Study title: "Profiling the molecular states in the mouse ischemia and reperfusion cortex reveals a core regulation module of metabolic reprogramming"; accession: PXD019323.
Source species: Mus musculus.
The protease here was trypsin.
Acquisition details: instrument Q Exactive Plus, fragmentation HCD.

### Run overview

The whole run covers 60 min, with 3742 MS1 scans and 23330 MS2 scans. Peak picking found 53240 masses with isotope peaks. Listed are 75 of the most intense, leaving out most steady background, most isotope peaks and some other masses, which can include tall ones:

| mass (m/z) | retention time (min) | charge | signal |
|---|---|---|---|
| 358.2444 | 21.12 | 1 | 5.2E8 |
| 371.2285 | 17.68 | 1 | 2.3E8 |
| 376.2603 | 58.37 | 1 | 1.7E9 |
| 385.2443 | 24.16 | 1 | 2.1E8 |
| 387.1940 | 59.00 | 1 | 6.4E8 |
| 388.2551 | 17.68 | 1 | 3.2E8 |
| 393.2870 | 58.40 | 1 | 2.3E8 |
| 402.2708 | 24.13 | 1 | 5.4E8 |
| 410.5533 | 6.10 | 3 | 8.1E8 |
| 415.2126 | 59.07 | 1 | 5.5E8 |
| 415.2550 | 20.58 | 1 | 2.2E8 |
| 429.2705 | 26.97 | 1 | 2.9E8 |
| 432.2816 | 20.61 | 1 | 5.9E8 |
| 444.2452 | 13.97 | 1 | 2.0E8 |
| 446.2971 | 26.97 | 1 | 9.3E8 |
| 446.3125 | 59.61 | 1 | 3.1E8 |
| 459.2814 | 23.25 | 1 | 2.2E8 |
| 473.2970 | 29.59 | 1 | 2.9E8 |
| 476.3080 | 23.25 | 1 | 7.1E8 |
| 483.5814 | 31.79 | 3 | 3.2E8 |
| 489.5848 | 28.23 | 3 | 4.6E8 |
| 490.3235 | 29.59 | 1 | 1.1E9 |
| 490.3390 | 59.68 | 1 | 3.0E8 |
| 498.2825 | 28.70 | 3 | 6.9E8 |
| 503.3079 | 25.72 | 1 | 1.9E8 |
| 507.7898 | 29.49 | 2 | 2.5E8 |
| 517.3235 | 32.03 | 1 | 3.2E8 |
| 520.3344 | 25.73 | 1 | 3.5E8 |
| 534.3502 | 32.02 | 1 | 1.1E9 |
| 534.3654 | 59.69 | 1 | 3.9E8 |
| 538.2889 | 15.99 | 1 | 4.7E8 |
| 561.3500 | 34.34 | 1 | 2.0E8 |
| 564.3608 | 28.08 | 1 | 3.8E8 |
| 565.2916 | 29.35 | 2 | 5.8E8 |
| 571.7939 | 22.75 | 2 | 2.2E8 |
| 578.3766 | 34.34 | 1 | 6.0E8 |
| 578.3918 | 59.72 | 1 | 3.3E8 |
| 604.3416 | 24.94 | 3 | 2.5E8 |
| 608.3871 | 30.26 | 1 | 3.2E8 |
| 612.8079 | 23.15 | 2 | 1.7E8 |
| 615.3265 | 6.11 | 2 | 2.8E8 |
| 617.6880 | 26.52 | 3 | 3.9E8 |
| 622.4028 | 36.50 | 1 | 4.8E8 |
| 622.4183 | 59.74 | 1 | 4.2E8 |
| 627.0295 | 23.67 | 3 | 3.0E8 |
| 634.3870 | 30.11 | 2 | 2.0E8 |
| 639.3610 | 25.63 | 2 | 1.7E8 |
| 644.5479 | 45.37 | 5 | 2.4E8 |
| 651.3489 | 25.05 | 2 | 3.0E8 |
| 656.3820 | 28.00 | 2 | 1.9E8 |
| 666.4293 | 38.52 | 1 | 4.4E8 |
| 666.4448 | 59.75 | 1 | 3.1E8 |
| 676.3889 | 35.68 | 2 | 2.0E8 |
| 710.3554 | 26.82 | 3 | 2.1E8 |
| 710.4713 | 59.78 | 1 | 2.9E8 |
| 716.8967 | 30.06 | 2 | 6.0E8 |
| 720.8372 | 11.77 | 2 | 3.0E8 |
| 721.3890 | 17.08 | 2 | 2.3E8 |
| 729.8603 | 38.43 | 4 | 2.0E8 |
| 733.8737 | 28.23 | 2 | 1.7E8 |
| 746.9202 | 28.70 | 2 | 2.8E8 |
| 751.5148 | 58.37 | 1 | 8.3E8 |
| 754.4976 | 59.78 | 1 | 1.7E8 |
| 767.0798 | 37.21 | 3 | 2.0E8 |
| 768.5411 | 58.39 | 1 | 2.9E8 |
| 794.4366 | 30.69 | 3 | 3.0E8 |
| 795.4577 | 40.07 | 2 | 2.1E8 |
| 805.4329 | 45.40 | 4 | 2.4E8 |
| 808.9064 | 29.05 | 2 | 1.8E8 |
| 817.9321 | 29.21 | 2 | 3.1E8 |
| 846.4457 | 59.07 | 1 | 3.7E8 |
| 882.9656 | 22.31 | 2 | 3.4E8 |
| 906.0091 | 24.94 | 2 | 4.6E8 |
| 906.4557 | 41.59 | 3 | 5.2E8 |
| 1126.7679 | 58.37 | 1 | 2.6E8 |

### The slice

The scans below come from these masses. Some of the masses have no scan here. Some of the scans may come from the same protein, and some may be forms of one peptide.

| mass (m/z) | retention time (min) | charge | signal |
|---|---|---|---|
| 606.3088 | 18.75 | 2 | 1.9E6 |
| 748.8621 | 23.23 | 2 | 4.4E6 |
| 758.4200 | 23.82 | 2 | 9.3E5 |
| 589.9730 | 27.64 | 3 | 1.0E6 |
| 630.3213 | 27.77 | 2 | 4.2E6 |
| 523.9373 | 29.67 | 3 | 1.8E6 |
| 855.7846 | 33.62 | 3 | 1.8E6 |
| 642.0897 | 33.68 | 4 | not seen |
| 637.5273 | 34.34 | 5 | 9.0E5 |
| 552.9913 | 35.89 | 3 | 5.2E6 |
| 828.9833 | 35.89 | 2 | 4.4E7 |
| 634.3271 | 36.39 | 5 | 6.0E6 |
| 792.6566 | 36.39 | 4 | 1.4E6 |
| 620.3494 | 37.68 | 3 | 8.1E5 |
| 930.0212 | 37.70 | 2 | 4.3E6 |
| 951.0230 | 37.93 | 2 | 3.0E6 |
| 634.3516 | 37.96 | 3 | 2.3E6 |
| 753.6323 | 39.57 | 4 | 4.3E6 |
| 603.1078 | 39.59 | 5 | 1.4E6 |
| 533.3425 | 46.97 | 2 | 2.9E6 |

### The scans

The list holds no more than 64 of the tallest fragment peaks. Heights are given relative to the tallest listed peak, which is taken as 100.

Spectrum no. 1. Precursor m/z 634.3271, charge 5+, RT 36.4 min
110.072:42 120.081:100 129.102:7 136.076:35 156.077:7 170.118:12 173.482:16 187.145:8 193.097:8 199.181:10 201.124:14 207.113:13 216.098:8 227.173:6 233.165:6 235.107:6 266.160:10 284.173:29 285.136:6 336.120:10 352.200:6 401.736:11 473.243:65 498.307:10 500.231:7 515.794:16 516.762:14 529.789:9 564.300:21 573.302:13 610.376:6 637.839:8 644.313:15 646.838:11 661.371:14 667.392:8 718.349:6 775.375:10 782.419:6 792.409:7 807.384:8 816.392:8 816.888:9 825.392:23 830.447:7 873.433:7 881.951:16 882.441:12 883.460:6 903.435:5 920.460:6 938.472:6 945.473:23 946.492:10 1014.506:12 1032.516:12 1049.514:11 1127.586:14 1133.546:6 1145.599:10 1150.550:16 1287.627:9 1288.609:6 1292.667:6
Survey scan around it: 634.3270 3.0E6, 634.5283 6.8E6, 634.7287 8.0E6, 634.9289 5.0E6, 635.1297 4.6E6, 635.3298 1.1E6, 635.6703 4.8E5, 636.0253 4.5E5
Candidates, best first:
- RKPVEGYDISFLITNFHTEQMYK(+86.04)HK - 0.90
Labelled peaks: 110.072 is immonium H, 120.081 is immonium F, 129.102 is y1-H2O+, 136.076 is immonium Y, 201.124 is IS internal, 207.113 is SF-CO internal, 216.098 is TN internal, 235.107 is SF internal, 266.160 is y2-H2O+, 284.173 is y2+, 285.136 is FH internal, 336.120 is GYD internal, 352.200 is K(+86.04)H internal, 473.243 is b8++, 498.307 is y3+, 500.231 is TNFH internal, 529.789 is b9++, 564.300 is b10-H2O++, 573.302 is b10++, 610.376 is b5+, 637.839 is b11-H2O++, 644.313 is y9++, 646.838 is b11++, 661.371 is y4+, 667.392 is b6+, 775.375 is y5-NH3+, 792.409 is y5+, 816.392 is y12-H2O++, 816.888 is y12-NH3++, 825.392 is y12++, 830.447 is b7+, 873.433 is y13-NH3++, 903.435 is y6-NH3+, 920.460 is y6+, 938.472 is y14++, 945.473 is b8+, 1049.514 is y7+, 1127.586 is b10-H2O+, 1133.546 is y8-NH3+, 1145.599 is b10+, 1150.550 is y8+, 1287.627 is y9+, 1292.667 is b11+

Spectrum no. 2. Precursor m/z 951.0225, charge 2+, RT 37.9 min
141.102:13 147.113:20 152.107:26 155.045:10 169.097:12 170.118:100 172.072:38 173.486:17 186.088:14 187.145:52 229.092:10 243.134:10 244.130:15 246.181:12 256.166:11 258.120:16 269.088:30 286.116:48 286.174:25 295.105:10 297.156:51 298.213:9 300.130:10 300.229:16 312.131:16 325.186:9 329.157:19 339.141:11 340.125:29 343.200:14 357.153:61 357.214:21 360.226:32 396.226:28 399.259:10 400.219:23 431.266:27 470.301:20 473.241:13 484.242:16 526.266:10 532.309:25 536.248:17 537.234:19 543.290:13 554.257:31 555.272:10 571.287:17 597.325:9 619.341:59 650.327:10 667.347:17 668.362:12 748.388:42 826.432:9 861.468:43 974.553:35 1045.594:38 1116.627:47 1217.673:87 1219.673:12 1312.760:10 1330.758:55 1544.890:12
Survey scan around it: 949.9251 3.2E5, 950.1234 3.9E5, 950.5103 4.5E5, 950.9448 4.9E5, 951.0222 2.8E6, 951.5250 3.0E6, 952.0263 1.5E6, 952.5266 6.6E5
Candidates, best first:
- GNNAK(+86.04)LTAALLESTANVK - 0.90
Labelled peaks: 147.113 is y1+, 155.045 is b2-NH3+, 172.072 is b2+, 186.088 is NA internal, 229.092 is NN internal, 243.134 is LE internal, 244.130 is TAA internal, 246.181 is y2+, 256.166 is AAL internal, 258.120 is a3+, 269.088 is b3-NH3+, 286.116 is b3+, 286.174 is AK(+86.04) internal, 298.213 is ALL internal, 300.130 is NNA internal, 329.157 is a4+, 339.141 is b4-H2O+, 340.125 is b4-NH3+, 343.200 is y3-NH3+, 357.153 is b4+, 357.214 is LTAA internal, 360.226 is y3+, 399.259 is AK(+86.04)L internal, 400.219 is NAK(+86.04) internal, 431.266 is y4+, 532.309 is y5+, 543.290 is a5+, 554.257 is b5-NH3+, 571.287 is b5+, 619.341 is y6+, 667.347 is b6-NH3+, 748.388 is y7+, 861.468 is y8+, 974.553 is y9+, 1045.594 is y10+, 1116.627 is y11+, 1217.673 is y12+, 1312.760 is y13-H2O+, 1330.758 is y13+, 1544.890 is y14+

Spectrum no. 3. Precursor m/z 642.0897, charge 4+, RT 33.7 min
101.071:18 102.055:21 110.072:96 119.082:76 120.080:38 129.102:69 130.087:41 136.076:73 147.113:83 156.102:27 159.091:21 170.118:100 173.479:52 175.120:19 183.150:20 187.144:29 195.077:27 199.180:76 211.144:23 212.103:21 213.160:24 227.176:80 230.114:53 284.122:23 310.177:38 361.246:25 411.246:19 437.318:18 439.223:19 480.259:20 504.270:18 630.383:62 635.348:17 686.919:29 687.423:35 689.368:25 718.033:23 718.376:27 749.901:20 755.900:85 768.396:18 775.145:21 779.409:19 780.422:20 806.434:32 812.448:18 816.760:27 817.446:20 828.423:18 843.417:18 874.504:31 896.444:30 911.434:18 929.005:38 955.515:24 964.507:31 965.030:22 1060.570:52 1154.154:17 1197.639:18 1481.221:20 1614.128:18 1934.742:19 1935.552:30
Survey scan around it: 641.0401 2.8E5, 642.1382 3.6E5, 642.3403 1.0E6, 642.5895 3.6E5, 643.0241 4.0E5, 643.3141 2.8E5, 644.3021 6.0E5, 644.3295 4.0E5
Candidates, best first:
- TQALSHASSAISK(+86.04)HWEAELATLK - 0.85
Labelled peaks: 101.071 is immonium Q, 102.055 is immonium E, 110.072 is immonium H, 129.102 is y1-H2O+, 130.087 is y1-NH3+, 147.113 is y1+, 159.091 is immonium W, 212.103 is b2-H2O+, 230.114 is b2+, 284.122 is b3-NH3+, 361.246 is y3+, 718.033 is y19+++, 749.901 is y12++, 779.409 is y21+++, 806.434 is y13++, 874.504 is y8+, 929.005 is y16++, 955.515 is y17-H2O++, 964.507 is y17++, 1060.570 is y9+, 1197.639 is y10+

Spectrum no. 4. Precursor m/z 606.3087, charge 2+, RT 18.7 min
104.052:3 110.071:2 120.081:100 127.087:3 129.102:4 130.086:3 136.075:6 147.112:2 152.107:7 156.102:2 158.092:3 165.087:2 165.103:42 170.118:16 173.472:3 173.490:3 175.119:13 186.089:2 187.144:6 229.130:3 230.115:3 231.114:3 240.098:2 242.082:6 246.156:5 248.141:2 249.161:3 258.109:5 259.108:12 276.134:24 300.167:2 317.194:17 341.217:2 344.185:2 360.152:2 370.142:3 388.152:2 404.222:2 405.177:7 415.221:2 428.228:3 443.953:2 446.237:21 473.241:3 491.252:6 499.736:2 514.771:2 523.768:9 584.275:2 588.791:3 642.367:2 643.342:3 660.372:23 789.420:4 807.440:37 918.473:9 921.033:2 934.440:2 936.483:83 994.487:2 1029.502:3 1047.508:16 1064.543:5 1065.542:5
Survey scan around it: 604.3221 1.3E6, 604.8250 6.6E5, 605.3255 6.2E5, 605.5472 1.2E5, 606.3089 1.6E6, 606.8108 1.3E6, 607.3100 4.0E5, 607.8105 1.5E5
Candidates, best first:
- FQEFK(+86.04)EAAR - 0.90
Labelled peaks: 120.081 is immonium F, 158.092 is y1-NH3+, 175.119 is y1+, 229.130 is y2-NH3+, 230.115 is QE-CO internal, 240.098 is QE-H2O internal, 246.156 is y2+, 248.141 is a2+, 258.109 is QE internal, 259.108 is b2-NH3+, 276.134 is b2+, 300.167 is y3-NH3+, 317.194 is y3+, 344.185 is K(+86.04)E internal, 388.152 is b3-NH3+, 404.222 is y6++, 405.177 is b3+, 415.221 is K(+86.04)EA internal, 428.228 is y4-H2O+, 446.237 is y4+, 473.241 is EFK(+86.04)-H2O internal, 491.252 is EFK(+86.04) internal, 523.768 is y8-H2O++, 642.367 is y5-H2O+, 643.342 is y5-NH3+, 660.372 is y5+, 789.420 is y6-H2O+, 807.440 is y6+, 918.473 is y7-H2O+, 936.483 is y7+, 1047.508 is y8-NH3+, 1064.543 is y8+, 1065.542 is y8+ 13C

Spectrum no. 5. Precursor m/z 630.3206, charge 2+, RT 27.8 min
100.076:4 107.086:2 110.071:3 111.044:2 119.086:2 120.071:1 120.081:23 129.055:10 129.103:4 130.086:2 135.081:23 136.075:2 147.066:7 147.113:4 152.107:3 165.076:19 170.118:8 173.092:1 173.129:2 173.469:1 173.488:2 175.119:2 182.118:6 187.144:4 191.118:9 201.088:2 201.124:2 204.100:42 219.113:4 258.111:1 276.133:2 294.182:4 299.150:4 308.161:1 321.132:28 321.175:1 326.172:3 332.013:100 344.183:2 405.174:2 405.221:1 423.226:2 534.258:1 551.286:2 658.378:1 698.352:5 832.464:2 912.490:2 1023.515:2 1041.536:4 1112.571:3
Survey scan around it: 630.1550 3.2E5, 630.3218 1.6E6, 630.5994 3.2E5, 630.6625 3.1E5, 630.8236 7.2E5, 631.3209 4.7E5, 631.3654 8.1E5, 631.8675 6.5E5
Candidates, best first:
- FAEK(+86.04)FQEFK - 0.75
Labelled peaks: 120.081 is immonium F, 129.103 is y1-H2O+, 130.086 is y1-NH3+, 147.113 is y1+, 191.118 is a2+, 219.113 is b2+, 294.182 is y2+, 423.226 is y3+, 534.258 is y4-NH3+, 551.286 is y4+, 698.352 is y5+, 912.490 is y6+, 1023.515 is y7-H2O+, 1041.536 is y7+, 1112.571 is y8+

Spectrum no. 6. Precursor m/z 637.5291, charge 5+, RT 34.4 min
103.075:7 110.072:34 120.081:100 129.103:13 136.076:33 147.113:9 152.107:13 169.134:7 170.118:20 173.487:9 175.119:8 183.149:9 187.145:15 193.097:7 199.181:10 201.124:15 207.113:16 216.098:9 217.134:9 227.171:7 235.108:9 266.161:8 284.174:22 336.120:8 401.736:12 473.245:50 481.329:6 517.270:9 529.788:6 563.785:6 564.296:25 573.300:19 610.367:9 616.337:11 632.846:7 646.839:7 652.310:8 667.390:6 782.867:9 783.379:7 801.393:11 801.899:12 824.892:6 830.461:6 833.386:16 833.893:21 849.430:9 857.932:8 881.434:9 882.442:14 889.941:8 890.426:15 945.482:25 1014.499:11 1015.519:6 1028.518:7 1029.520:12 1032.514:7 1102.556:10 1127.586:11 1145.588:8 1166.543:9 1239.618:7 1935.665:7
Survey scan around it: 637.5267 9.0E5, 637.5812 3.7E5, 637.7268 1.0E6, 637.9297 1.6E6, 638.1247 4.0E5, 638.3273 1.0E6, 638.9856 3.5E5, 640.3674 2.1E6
Against scan 1, the neutral mass is about 16.01 Da heavier. The peaks in common include that scan's b7+, b8+, b8++, b9++, b10+, b10++, b11++ and y2+. Shifted by that mass, divided by the ion's charge: scan 1's y8+ to 1166.543, y9++ to 652.310, y12++ to 833.386.
Candidates, best first:
- RKPVEGYDISFLITNFHTEQM(+15.99)YK(+86.04)HK - 0.80
Labelled peaks: 110.072 is immonium H, 120.081 is immonium F, 129.103 is y1-H2O+, 136.076 is immonium Y, 147.113 is y1+, 201.124 is IS internal, 207.113 is SF-CO internal, 216.098 is TN internal, 235.108 is SF internal, 266.161 is y2-H2O+, 284.174 is y2+, 336.120 is GYD internal, 473.245 is b8++, 481.329 is b4+, 529.788 is b9++, 564.296 is b10-H2O++, 573.300 is b10++, 610.367 is b5+, 646.839 is b11++, 652.310 is y9++, 667.390 is b6+, 782.867 is y11++, 801.393 is y12-CH4SO++, 801.899 is y12-CH4SO++ 13C, 830.461 is b7+, 833.386 is y12++, 833.893 is y12++ 13C, 857.932 is y13-CH4SO++, 881.434 is y13-NH3++, 889.941 is y13++, 945.482 is b8+, 1102.556 is y8-CH4SO+, 1127.586 is b10-H2O+, 1145.588 is b10+, 1166.543 is y8+, 1239.618 is y9-CH4SO+

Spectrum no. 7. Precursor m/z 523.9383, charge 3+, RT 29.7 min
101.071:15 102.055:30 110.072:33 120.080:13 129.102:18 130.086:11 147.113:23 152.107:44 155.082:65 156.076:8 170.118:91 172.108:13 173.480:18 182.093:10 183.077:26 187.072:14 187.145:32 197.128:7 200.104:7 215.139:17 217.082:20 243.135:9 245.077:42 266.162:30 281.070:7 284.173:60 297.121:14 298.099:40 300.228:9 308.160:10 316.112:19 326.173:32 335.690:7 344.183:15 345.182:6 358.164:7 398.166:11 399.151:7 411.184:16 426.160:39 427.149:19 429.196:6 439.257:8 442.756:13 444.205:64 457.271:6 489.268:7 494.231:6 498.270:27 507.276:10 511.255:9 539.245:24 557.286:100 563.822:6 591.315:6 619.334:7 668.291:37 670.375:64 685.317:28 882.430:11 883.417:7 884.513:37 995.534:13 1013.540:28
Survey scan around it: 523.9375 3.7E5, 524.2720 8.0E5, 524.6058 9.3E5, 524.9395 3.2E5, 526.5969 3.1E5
Candidates, best first:
- QADEIEK(+86.04)ILC(+57.02)HK - 0.90
Labelled peaks: 101.071 is a1+, 102.055 is immonium E, 110.072 is immonium H, 129.102 is y1-H2O+, 130.086 is y1-NH3+, 147.113 is y1+, 172.108 is a2+, 182.093 is b2-H2O+, 183.077 is b2-NH3+, 187.072 is AD internal, 200.104 is b2+, 215.139 is EI-CO internal, 217.082 is DE-CO internal, 243.135 is EI internal, 245.077 is DE internal, 266.162 is y2-H2O+, 284.173 is y2+, 297.121 is b3-H2O+, 298.099 is b3-NH3+, 316.112 is ADE internal, 326.173 is EK(+86.04)-H2O internal, 335.690 is y5++, 344.183 is EK(+86.04) internal, 358.164 is DEI internal, 411.184 is LC(+57.02)H internal, 426.160 is b4-H2O+, 427.149 is b4-NH3+, 429.196 is ADEI internal, 439.257 is IEK(+86.04)-H2O internal, 442.756 is y6++, 444.205 is y3+, 457.271 is IEK(+86.04) internal, 498.270 is y7-H2O++, 507.276 is y7++, 539.245 is b5-H2O+, 557.286 is y4+, 563.822 is y8++, 619.334 is y9-H2O++, 668.291 is b6-H2O+, 670.375 is y5+, 882.430 is b7-H2O+, 883.417 is b7-NH3+, 884.513 is y6+, 995.534 is y7-H2O+, 1013.540 is y7+

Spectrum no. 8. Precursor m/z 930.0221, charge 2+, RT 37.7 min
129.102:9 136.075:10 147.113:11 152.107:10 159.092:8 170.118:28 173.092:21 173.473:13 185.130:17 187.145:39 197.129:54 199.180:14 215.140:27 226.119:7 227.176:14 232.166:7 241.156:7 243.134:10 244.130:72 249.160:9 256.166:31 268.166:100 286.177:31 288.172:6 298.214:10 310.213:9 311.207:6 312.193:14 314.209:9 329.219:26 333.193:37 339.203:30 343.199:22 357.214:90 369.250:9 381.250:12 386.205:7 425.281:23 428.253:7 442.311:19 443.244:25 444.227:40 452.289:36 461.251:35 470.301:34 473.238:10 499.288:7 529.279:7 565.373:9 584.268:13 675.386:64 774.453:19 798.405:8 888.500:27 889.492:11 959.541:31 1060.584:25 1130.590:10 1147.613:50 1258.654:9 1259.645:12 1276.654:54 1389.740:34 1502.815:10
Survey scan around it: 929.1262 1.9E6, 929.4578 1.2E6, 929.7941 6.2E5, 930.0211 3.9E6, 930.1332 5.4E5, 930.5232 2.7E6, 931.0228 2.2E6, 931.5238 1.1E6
Candidates, best first:
- LTAALLESTANVK(+86.04)QWK - 0.90
Labelled peaks: 129.102 is y1-H2O+, 147.113 is y1+, 159.092 is immonium W, 173.092 is TA internal, 185.130 is AL internal, 187.145 is a2+, 197.129 is b2-H2O+, 199.180 is LL-CO internal, 215.140 is b2+, 226.119 is TAA-H2O internal, 227.176 is LL internal, 243.134 is LE internal, 244.130 is TAA internal, 256.166 is AAL internal, 268.166 is b3-H2O+, 286.177 is b3+, 298.214 is ALL internal, 314.209 is VK(+86.04) internal, 329.219 is a4+, 333.193 is y2+, 339.203 is b4-H2O+, 343.199 is K(+86.04)Q internal, 357.214 is b4+, 369.250 is AALL internal, 386.205 is TANV internal, 428.253 is NVK(+86.04) internal, 443.244 is y3-H2O+, 444.227 is y3-NH3+, 452.289 is b5-H2O+, 461.251 is y3+, 470.301 is b5+, 499.288 is ANVK(+86.04) internal, 529.279 is K(+86.04)QW internal, 565.373 is b6-H2O+, 675.386 is y4+, 774.453 is y5+, 888.500 is y6+, 959.541 is y7+, 1060.584 is y8+, 1130.590 is y9-NH3+, 1147.613 is y9+, 1258.654 is y10-H2O+, 1276.654 is y10+, 1389.740 is y11+, 1502.815 is y12+

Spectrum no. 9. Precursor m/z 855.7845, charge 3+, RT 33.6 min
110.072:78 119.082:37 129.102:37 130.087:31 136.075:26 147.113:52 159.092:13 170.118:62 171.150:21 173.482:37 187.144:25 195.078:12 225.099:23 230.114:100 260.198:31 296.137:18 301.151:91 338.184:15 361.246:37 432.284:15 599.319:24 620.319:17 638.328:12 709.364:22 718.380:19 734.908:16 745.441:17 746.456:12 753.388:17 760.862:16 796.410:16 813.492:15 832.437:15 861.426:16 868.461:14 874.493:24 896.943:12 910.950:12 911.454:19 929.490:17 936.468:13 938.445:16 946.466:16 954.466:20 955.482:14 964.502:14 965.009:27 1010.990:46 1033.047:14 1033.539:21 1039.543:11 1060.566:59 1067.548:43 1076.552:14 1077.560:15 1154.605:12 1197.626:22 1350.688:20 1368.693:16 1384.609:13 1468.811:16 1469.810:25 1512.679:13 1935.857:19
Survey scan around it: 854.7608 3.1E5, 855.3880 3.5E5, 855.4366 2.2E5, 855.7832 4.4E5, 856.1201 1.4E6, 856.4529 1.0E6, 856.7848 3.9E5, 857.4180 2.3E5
Same neutral mass as scan 3, in a different charge state and at about the same time. The peaks in common include scan 3's b2+, y1+, y3+, y8+, y9+, y10+ and y17++.
Candidates, best first:
- TQALSHASSAISK(+86.04)HWEAELATLK - 0.90
Labelled peaks: 110.072 is immonium H, 129.102 is y1-H2O+, 130.087 is y1-NH3+, 147.113 is y1+, 159.092 is immonium W, 225.099 is SH internal, 230.114 is b2+, 260.198 is y2+, 296.137 is SHA internal, 301.151 is b3+, 338.184 is LSH internal, 361.246 is y3+, 432.284 is y4+, 599.319 is y10++, 620.319 is b6-H2O+, 638.328 is b6+, 709.364 is b7+, 745.441 is y7+, 753.388 is b14++, 874.493 is y8+, 910.950 is b16++, 911.454 is b16++ 13C, 936.468 is b10-H2O+, 946.466 is b17++, 954.466 is b10+, 964.502 is y17++, 965.009 is y17++ 13C, 1010.990 is b18++, 1033.047 is y18++, 1060.566 is y9+, 1067.548 is b11+, 1076.552 is y19++, 1197.626 is y10+, 1350.688 is b13-H2O+, 1368.693 is b13+

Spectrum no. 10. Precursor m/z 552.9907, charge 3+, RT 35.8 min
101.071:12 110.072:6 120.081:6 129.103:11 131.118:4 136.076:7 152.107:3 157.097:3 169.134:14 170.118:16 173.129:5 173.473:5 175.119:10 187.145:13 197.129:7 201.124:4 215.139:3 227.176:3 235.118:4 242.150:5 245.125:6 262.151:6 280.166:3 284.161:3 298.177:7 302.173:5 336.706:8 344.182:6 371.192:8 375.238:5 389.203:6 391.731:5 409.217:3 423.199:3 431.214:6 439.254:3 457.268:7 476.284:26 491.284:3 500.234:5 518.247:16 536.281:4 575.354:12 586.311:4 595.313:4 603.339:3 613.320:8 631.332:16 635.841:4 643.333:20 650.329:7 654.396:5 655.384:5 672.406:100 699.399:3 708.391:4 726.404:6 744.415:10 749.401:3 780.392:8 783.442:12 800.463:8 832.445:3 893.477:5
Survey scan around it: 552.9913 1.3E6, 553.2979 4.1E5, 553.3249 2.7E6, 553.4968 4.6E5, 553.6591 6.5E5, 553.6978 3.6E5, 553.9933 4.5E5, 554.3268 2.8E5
Candidates, best first:
- SSK(+86.04)ELLLQPVTISR - 0.90
Labelled peaks: 101.071 is immonium Q, 169.134 is PV-CO internal, 173.129 is VT-CO internal, 175.119 is y1+, 187.145 is TI-CO internal, 197.129 is PV internal, 201.124 is VT internal, 215.139 is TI internal, 227.176 is LL internal, 242.150 is LQ internal, 245.125 is y2-NH3+, 262.151 is y2+, 280.166 is PVT-H2O internal, 284.161 is SK(+86.04)-H2O internal, 298.177 is PVT internal, 302.173 is SK(+86.04) internal, 336.706 is y6++, 344.182 is K(+86.04)E internal, 371.192 is b3-H2O+, 375.238 is y3+, 389.203 is b3+, 391.731 is y7-H2O++, 431.214 is SK(+86.04)E internal, 439.254 is K(+86.04)EL-H2O internal, 457.268 is K(+86.04)EL internal, 476.284 is y4+, 500.234 is b4-H2O+, 518.247 is b4+, 575.354 is y5+, 603.339 is a5+, 613.320 is b5-H2O+, 631.332 is b5+, 654.396 is y6-H2O+, 655.384 is y6-NH3+, 672.406 is y6+, 726.404 is b6-H2O+, 744.415 is b6+, 783.442 is y7-NH3+, 800.463 is y7+

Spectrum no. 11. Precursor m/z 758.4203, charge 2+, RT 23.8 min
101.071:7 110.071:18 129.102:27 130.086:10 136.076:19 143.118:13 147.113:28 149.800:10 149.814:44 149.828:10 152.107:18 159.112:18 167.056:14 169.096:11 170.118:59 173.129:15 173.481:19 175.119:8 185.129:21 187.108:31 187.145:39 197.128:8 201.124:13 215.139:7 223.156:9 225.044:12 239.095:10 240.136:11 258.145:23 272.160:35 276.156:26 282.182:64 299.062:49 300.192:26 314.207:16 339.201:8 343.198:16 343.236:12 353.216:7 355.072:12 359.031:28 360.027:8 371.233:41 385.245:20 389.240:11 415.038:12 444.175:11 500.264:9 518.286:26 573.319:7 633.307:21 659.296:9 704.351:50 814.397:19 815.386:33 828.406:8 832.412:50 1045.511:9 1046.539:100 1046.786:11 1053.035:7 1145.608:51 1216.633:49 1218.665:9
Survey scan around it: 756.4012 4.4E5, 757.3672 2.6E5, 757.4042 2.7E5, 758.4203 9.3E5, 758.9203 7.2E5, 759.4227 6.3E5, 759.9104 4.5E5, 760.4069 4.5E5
Candidates, best first:
- VSIAVK(+86.04)QADEIEK - 0.90
Labelled peaks: 101.071 is immonium Q, 129.102 is y1-H2O+, 130.086 is y1-NH3+, 147.113 is y1+, 159.112 is a2+, 169.096 is b2-H2O+, 173.129 is SI-CO internal, 185.129 is IA internal, 187.108 is b2+, 201.124 is SI internal, 258.145 is y2-H2O+, 272.160 is SIA internal, 276.156 is y2+, 282.182 is b3-H2O+, 300.192 is b3+, 314.207 is VK(+86.04) internal, 343.198 is K(+86.04)Q internal, 343.236 is a4+, 353.216 is b4-H2O+, 371.233 is b4+, 385.245 is AVK(+86.04) internal, 389.240 is y3+, 444.175 is QADE internal, 500.264 is y4-H2O+, 518.286 is y4+, 633.307 is y5+, 704.351 is y6+, 814.397 is y7-H2O+, 815.386 is y7-NH3+, 832.412 is y7+, 1046.539 is y8+, 1145.608 is y9+, 1216.633 is y10+

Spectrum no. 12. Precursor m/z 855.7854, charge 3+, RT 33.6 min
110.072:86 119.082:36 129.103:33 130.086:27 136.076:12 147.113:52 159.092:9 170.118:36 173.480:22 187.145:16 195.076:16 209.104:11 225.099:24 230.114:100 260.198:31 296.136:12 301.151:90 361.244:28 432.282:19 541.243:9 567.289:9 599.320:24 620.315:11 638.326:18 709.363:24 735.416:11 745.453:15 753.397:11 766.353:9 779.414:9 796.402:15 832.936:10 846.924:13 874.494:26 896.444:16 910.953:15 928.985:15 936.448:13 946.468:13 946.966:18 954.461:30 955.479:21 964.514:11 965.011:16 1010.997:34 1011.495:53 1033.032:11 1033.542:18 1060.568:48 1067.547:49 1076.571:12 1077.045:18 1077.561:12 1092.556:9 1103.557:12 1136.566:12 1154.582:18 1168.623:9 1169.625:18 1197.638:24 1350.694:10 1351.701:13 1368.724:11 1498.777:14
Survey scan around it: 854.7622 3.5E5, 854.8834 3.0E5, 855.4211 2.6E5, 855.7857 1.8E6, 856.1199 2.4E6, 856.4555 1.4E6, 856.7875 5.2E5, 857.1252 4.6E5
Same precursor as scan 9 and at about the same time. Recurring here: that scan's y7+, y8+, y9+, y10+, y10++, y17++, y18++ and y19++.
Candidates, best first:
- TQALSHASSAISK(+86.04)HWEAELATLK - 0.90
Labelled peaks: 110.072 is immonium H, 129.103 is y1-H2O+, 130.086 is y1-NH3+, 147.113 is y1+, 159.092 is immonium W, 209.104 is HA internal, 225.099 is SH internal, 230.114 is b2+, 260.198 is y2+, 296.136 is SHA internal, 301.151 is b3+, 361.244 is y3+, 432.282 is y4+, 599.320 is y10++, 620.315 is b6-H2O+, 638.326 is b6+, 709.363 is b7+, 745.453 is y7+, 753.397 is b14++, 779.414 is y21+++, 796.402 is b8+, 874.494 is y8+, 910.953 is b16++, 928.985 is y16++, 936.448 is b10-H2O+, 946.468 is b17++, 946.966 is b17++ 13C, 954.461 is b10+, 964.514 is y17++, 965.011 is y17++ 13C, 1010.997 is b18++, 1011.495 is b18++ 13C, 1033.032 is y18++, 1033.542 is y18++ 13C, 1060.568 is y9+, 1067.547 is b11+, 1076.571 is y19++, 1136.566 is b12-H2O+, 1154.582 is b12+, 1168.623 is y21++, 1197.638 is y10+, 1350.694 is b13-H2O+, 1351.701 is b13-NH3+, 1368.724 is b13+, 1498.777 is y12+

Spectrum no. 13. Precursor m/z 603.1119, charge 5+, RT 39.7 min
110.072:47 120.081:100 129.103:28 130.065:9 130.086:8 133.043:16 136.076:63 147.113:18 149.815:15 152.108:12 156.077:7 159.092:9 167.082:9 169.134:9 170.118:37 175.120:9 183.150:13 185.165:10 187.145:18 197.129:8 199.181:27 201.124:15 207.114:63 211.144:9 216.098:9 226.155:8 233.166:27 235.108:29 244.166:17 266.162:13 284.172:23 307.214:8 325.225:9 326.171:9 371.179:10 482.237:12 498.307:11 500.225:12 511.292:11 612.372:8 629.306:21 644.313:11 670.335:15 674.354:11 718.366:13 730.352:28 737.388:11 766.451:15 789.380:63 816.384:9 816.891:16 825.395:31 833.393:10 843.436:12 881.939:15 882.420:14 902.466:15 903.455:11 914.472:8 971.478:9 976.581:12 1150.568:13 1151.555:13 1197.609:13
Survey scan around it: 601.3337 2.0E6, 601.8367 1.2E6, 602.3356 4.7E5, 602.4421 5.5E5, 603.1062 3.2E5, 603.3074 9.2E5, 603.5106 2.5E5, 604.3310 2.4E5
Compared with scan 1, this peptide measures about 156.08 Da lighter. Shared peaks include that scan's y2+, y3+, y8+, y9++ and y12++. Shifted by that mass: that scan's b8+ to 789.380 (b7+ here).
Candidates, best first:
- KPVEGYDISFLITNFHTEQMYK(+86.04)HK - 0.90
Labelled peaks: 110.072 is immonium H, 120.081 is immonium F, 129.103 is y1-H2O+, 130.086 is y1-NH3+, 136.076 is immonium Y, 147.113 is y1+, 169.134 is PV-CO internal, 197.129 is PV internal, 201.124 is IS internal, 207.114 is SF-CO internal, 216.098 is TN internal, 226.155 is b2+, 235.108 is SF internal, 266.162 is y2-H2O+, 284.172 is y2+, 307.214 is b3-H2O+, 325.225 is b3+, 326.171 is PVE internal, 498.307 is y3+, 500.225 is TNFH internal, 511.292 is b5+, 644.313 is y9++, 674.354 is b6+, 789.380 is b7+, 816.384 is y12-H2O++, 816.891 is y12-NH3++, 825.395 is y12++, 881.939 is y13++, 902.466 is b8+, 903.455 is y6-NH3+, 971.478 is b9-H2O+, 1150.568 is y8+

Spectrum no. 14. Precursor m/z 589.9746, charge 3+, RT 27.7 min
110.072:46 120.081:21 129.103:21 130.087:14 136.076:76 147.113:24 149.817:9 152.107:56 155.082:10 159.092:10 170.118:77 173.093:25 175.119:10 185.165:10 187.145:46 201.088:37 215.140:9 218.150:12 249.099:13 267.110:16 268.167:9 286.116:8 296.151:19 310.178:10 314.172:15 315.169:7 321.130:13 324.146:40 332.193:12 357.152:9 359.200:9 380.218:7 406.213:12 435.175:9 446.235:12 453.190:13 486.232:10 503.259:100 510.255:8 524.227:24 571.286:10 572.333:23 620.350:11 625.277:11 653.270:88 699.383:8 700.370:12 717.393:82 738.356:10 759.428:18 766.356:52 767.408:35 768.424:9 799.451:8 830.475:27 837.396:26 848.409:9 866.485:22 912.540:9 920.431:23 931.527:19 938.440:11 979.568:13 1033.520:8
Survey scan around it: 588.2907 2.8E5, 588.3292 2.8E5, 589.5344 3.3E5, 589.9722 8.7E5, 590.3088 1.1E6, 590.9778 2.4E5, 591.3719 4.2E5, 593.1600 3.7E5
Candidates, best first:
- HWEAELATLK(+86.04)GNNAK - 0.90
Labelled peaks: 110.072 is immonium H, 129.103 is y1-H2O+, 130.087 is y1-NH3+, 147.113 is y1+, 155.082 is AT-H2O internal, 159.092 is immonium W, 173.093 is AT internal, 187.145 is TL-CO internal, 201.088 is EA internal, 215.140 is TL internal, 218.150 is y2+, 286.116 is GNN internal, 296.151 is a2+, 314.172 is AEL internal, 315.169 is y3-NH3+, 324.146 is b2+, 332.193 is y3+, 357.152 is GNNA internal, 359.200 is y6++, 435.175 is b3-H2O+, 446.235 is y4+, 453.190 is b3+, 486.232 is y5-NH3+, 503.259 is y5+, 524.227 is b4+, 625.277 is a5+, 653.270 is b5+, 700.370 is y6-NH3+, 717.393 is y6+, 738.356 is a6+, 766.356 is b6+, 830.475 is y7+, 837.396 is b7+, 920.431 is b8-H2O+, 931.527 is y8+, 938.440 is b8+, 1033.520 is b9-H2O+

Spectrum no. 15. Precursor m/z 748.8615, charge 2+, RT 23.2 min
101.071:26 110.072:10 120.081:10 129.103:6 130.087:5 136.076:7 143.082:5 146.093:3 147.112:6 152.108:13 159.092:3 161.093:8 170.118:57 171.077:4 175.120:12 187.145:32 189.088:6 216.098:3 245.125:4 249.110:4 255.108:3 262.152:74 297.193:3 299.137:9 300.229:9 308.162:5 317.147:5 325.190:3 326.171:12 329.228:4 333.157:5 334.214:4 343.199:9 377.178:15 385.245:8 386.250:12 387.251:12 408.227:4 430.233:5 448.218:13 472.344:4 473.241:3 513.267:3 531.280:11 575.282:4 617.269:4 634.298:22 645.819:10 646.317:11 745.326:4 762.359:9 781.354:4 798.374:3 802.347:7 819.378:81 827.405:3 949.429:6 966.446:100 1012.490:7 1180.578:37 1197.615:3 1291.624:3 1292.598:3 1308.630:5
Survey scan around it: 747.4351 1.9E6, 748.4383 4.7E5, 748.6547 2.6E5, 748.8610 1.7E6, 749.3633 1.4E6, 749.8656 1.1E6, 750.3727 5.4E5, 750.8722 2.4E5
Candidates, best first:
- TSQK(+86.04)FGQWADSR - 0.90
Labelled peaks: 101.071 is immonium Q, 120.081 is immonium F, 159.092 is immonium W, 161.093 is a2+, 171.077 is b2-H2O+, 175.120 is y1+, 189.088 is b2+, 216.098 is SQ internal, 245.125 is y2-NH3+, 262.152 is y2+, 299.137 is b3-H2O+, 317.147 is b3+, 333.157 is FGQ internal, 343.199 is QK(+86.04) internal, 377.178 is y3+, 430.233 is SQK(+86.04) internal, 448.218 is y4+, 513.267 is b4-H2O+, 531.280 is b4+, 617.269 is y5-NH3+, 634.298 is y5+, 645.819 is y10-H2O++, 646.317 is y10-H2O++ 13C, 745.326 is y6-NH3+, 762.359 is y6+, 802.347 is y7-NH3+, 819.378 is y7+, 949.429 is y8-NH3+, 966.446 is y8+, 1180.578 is y9+, 1291.624 is y10-NH3+, 1308.630 is y10+

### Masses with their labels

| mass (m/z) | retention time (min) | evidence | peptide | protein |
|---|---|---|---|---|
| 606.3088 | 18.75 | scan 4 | FQEFK(+86.04)EAAR | Homer1 |
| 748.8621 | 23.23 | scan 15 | TSQK(+86.04)FGQWADSR | Homer1 (or a close relative) |
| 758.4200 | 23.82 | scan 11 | VSIAVK(+86.04)QADEIEK | Arpc4 |
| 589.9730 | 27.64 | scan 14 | HWEAELATLK(+86.04)GNNAK | Homer1 |
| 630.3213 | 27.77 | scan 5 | FAEK(+86.04)FQEFK (uncertain) | Homer1, if the peptide is right |
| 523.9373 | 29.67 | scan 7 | QADEIEK(+86.04)ILC(+57.02)HK | Arpc4 |
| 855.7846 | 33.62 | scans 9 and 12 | TQALSHASSAISK(+86.04)HWEAELATLK | Homer1 |
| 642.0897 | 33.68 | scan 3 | TQALSHASSAISK(+86.04)HWEAELATLK | Homer1 |
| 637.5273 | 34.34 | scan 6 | RKPVEGYDISFLITNFHTEQM(+15.99)YK(+86.04)HK (uncertain) | Arpc4, if the peptide is right |
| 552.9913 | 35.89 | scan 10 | SSK(+86.04)ELLLQPVTISR | Arpc4 |
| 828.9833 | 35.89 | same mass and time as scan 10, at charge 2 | SSK(+86.04)ELLLQPVTISR | Arpc4 |
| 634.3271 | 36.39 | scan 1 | RKPVEGYDISFLITNFHTEQMYK(+86.04)HK | Arpc4 |
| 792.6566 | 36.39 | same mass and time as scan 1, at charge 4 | RKPVEGYDISFLITNFHTEQMYK(+86.04)HK | Arpc4 |
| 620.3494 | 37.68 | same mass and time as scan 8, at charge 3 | LTAALLESTANVK(+86.04)QWK | Homer1 |
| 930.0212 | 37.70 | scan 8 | LTAALLESTANVK(+86.04)QWK | Homer1 |
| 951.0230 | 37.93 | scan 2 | GNNAK(+86.04)LTAALLESTANVK | Homer1 |
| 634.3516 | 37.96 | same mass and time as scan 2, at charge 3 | GNNAK(+86.04)LTAALLESTANVK | Homer1 |
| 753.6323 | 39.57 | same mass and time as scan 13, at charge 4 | KPVEGYDISFLITNFHTEQMYK(+86.04)HK | Arpc4 |
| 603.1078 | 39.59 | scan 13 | KPVEGYDISFLITNFHTEQMYK(+86.04)HK | Arpc4 |
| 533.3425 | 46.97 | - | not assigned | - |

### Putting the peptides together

- Scans 1, 7, 10, 11 and 13: 5 peptides of Actin-related protein 2/3 complex subunit 4 (Arpc4, P59999). These scans cover residues 42-55, 72-89 and 106-130 of its 168 residues. Scan 6 may belong here too.
- Scans 2, 3, 4, 8, 9, 12, 14 and 15: 6 peptides of Homer protein homolog 1 (Homer1, Q9Z2Y3). These scans cover residues 70-81, 103-111 and 181-224 of its 366 residues. 1 of the peptides could also come from a close relative. Scan 5 may belong here too.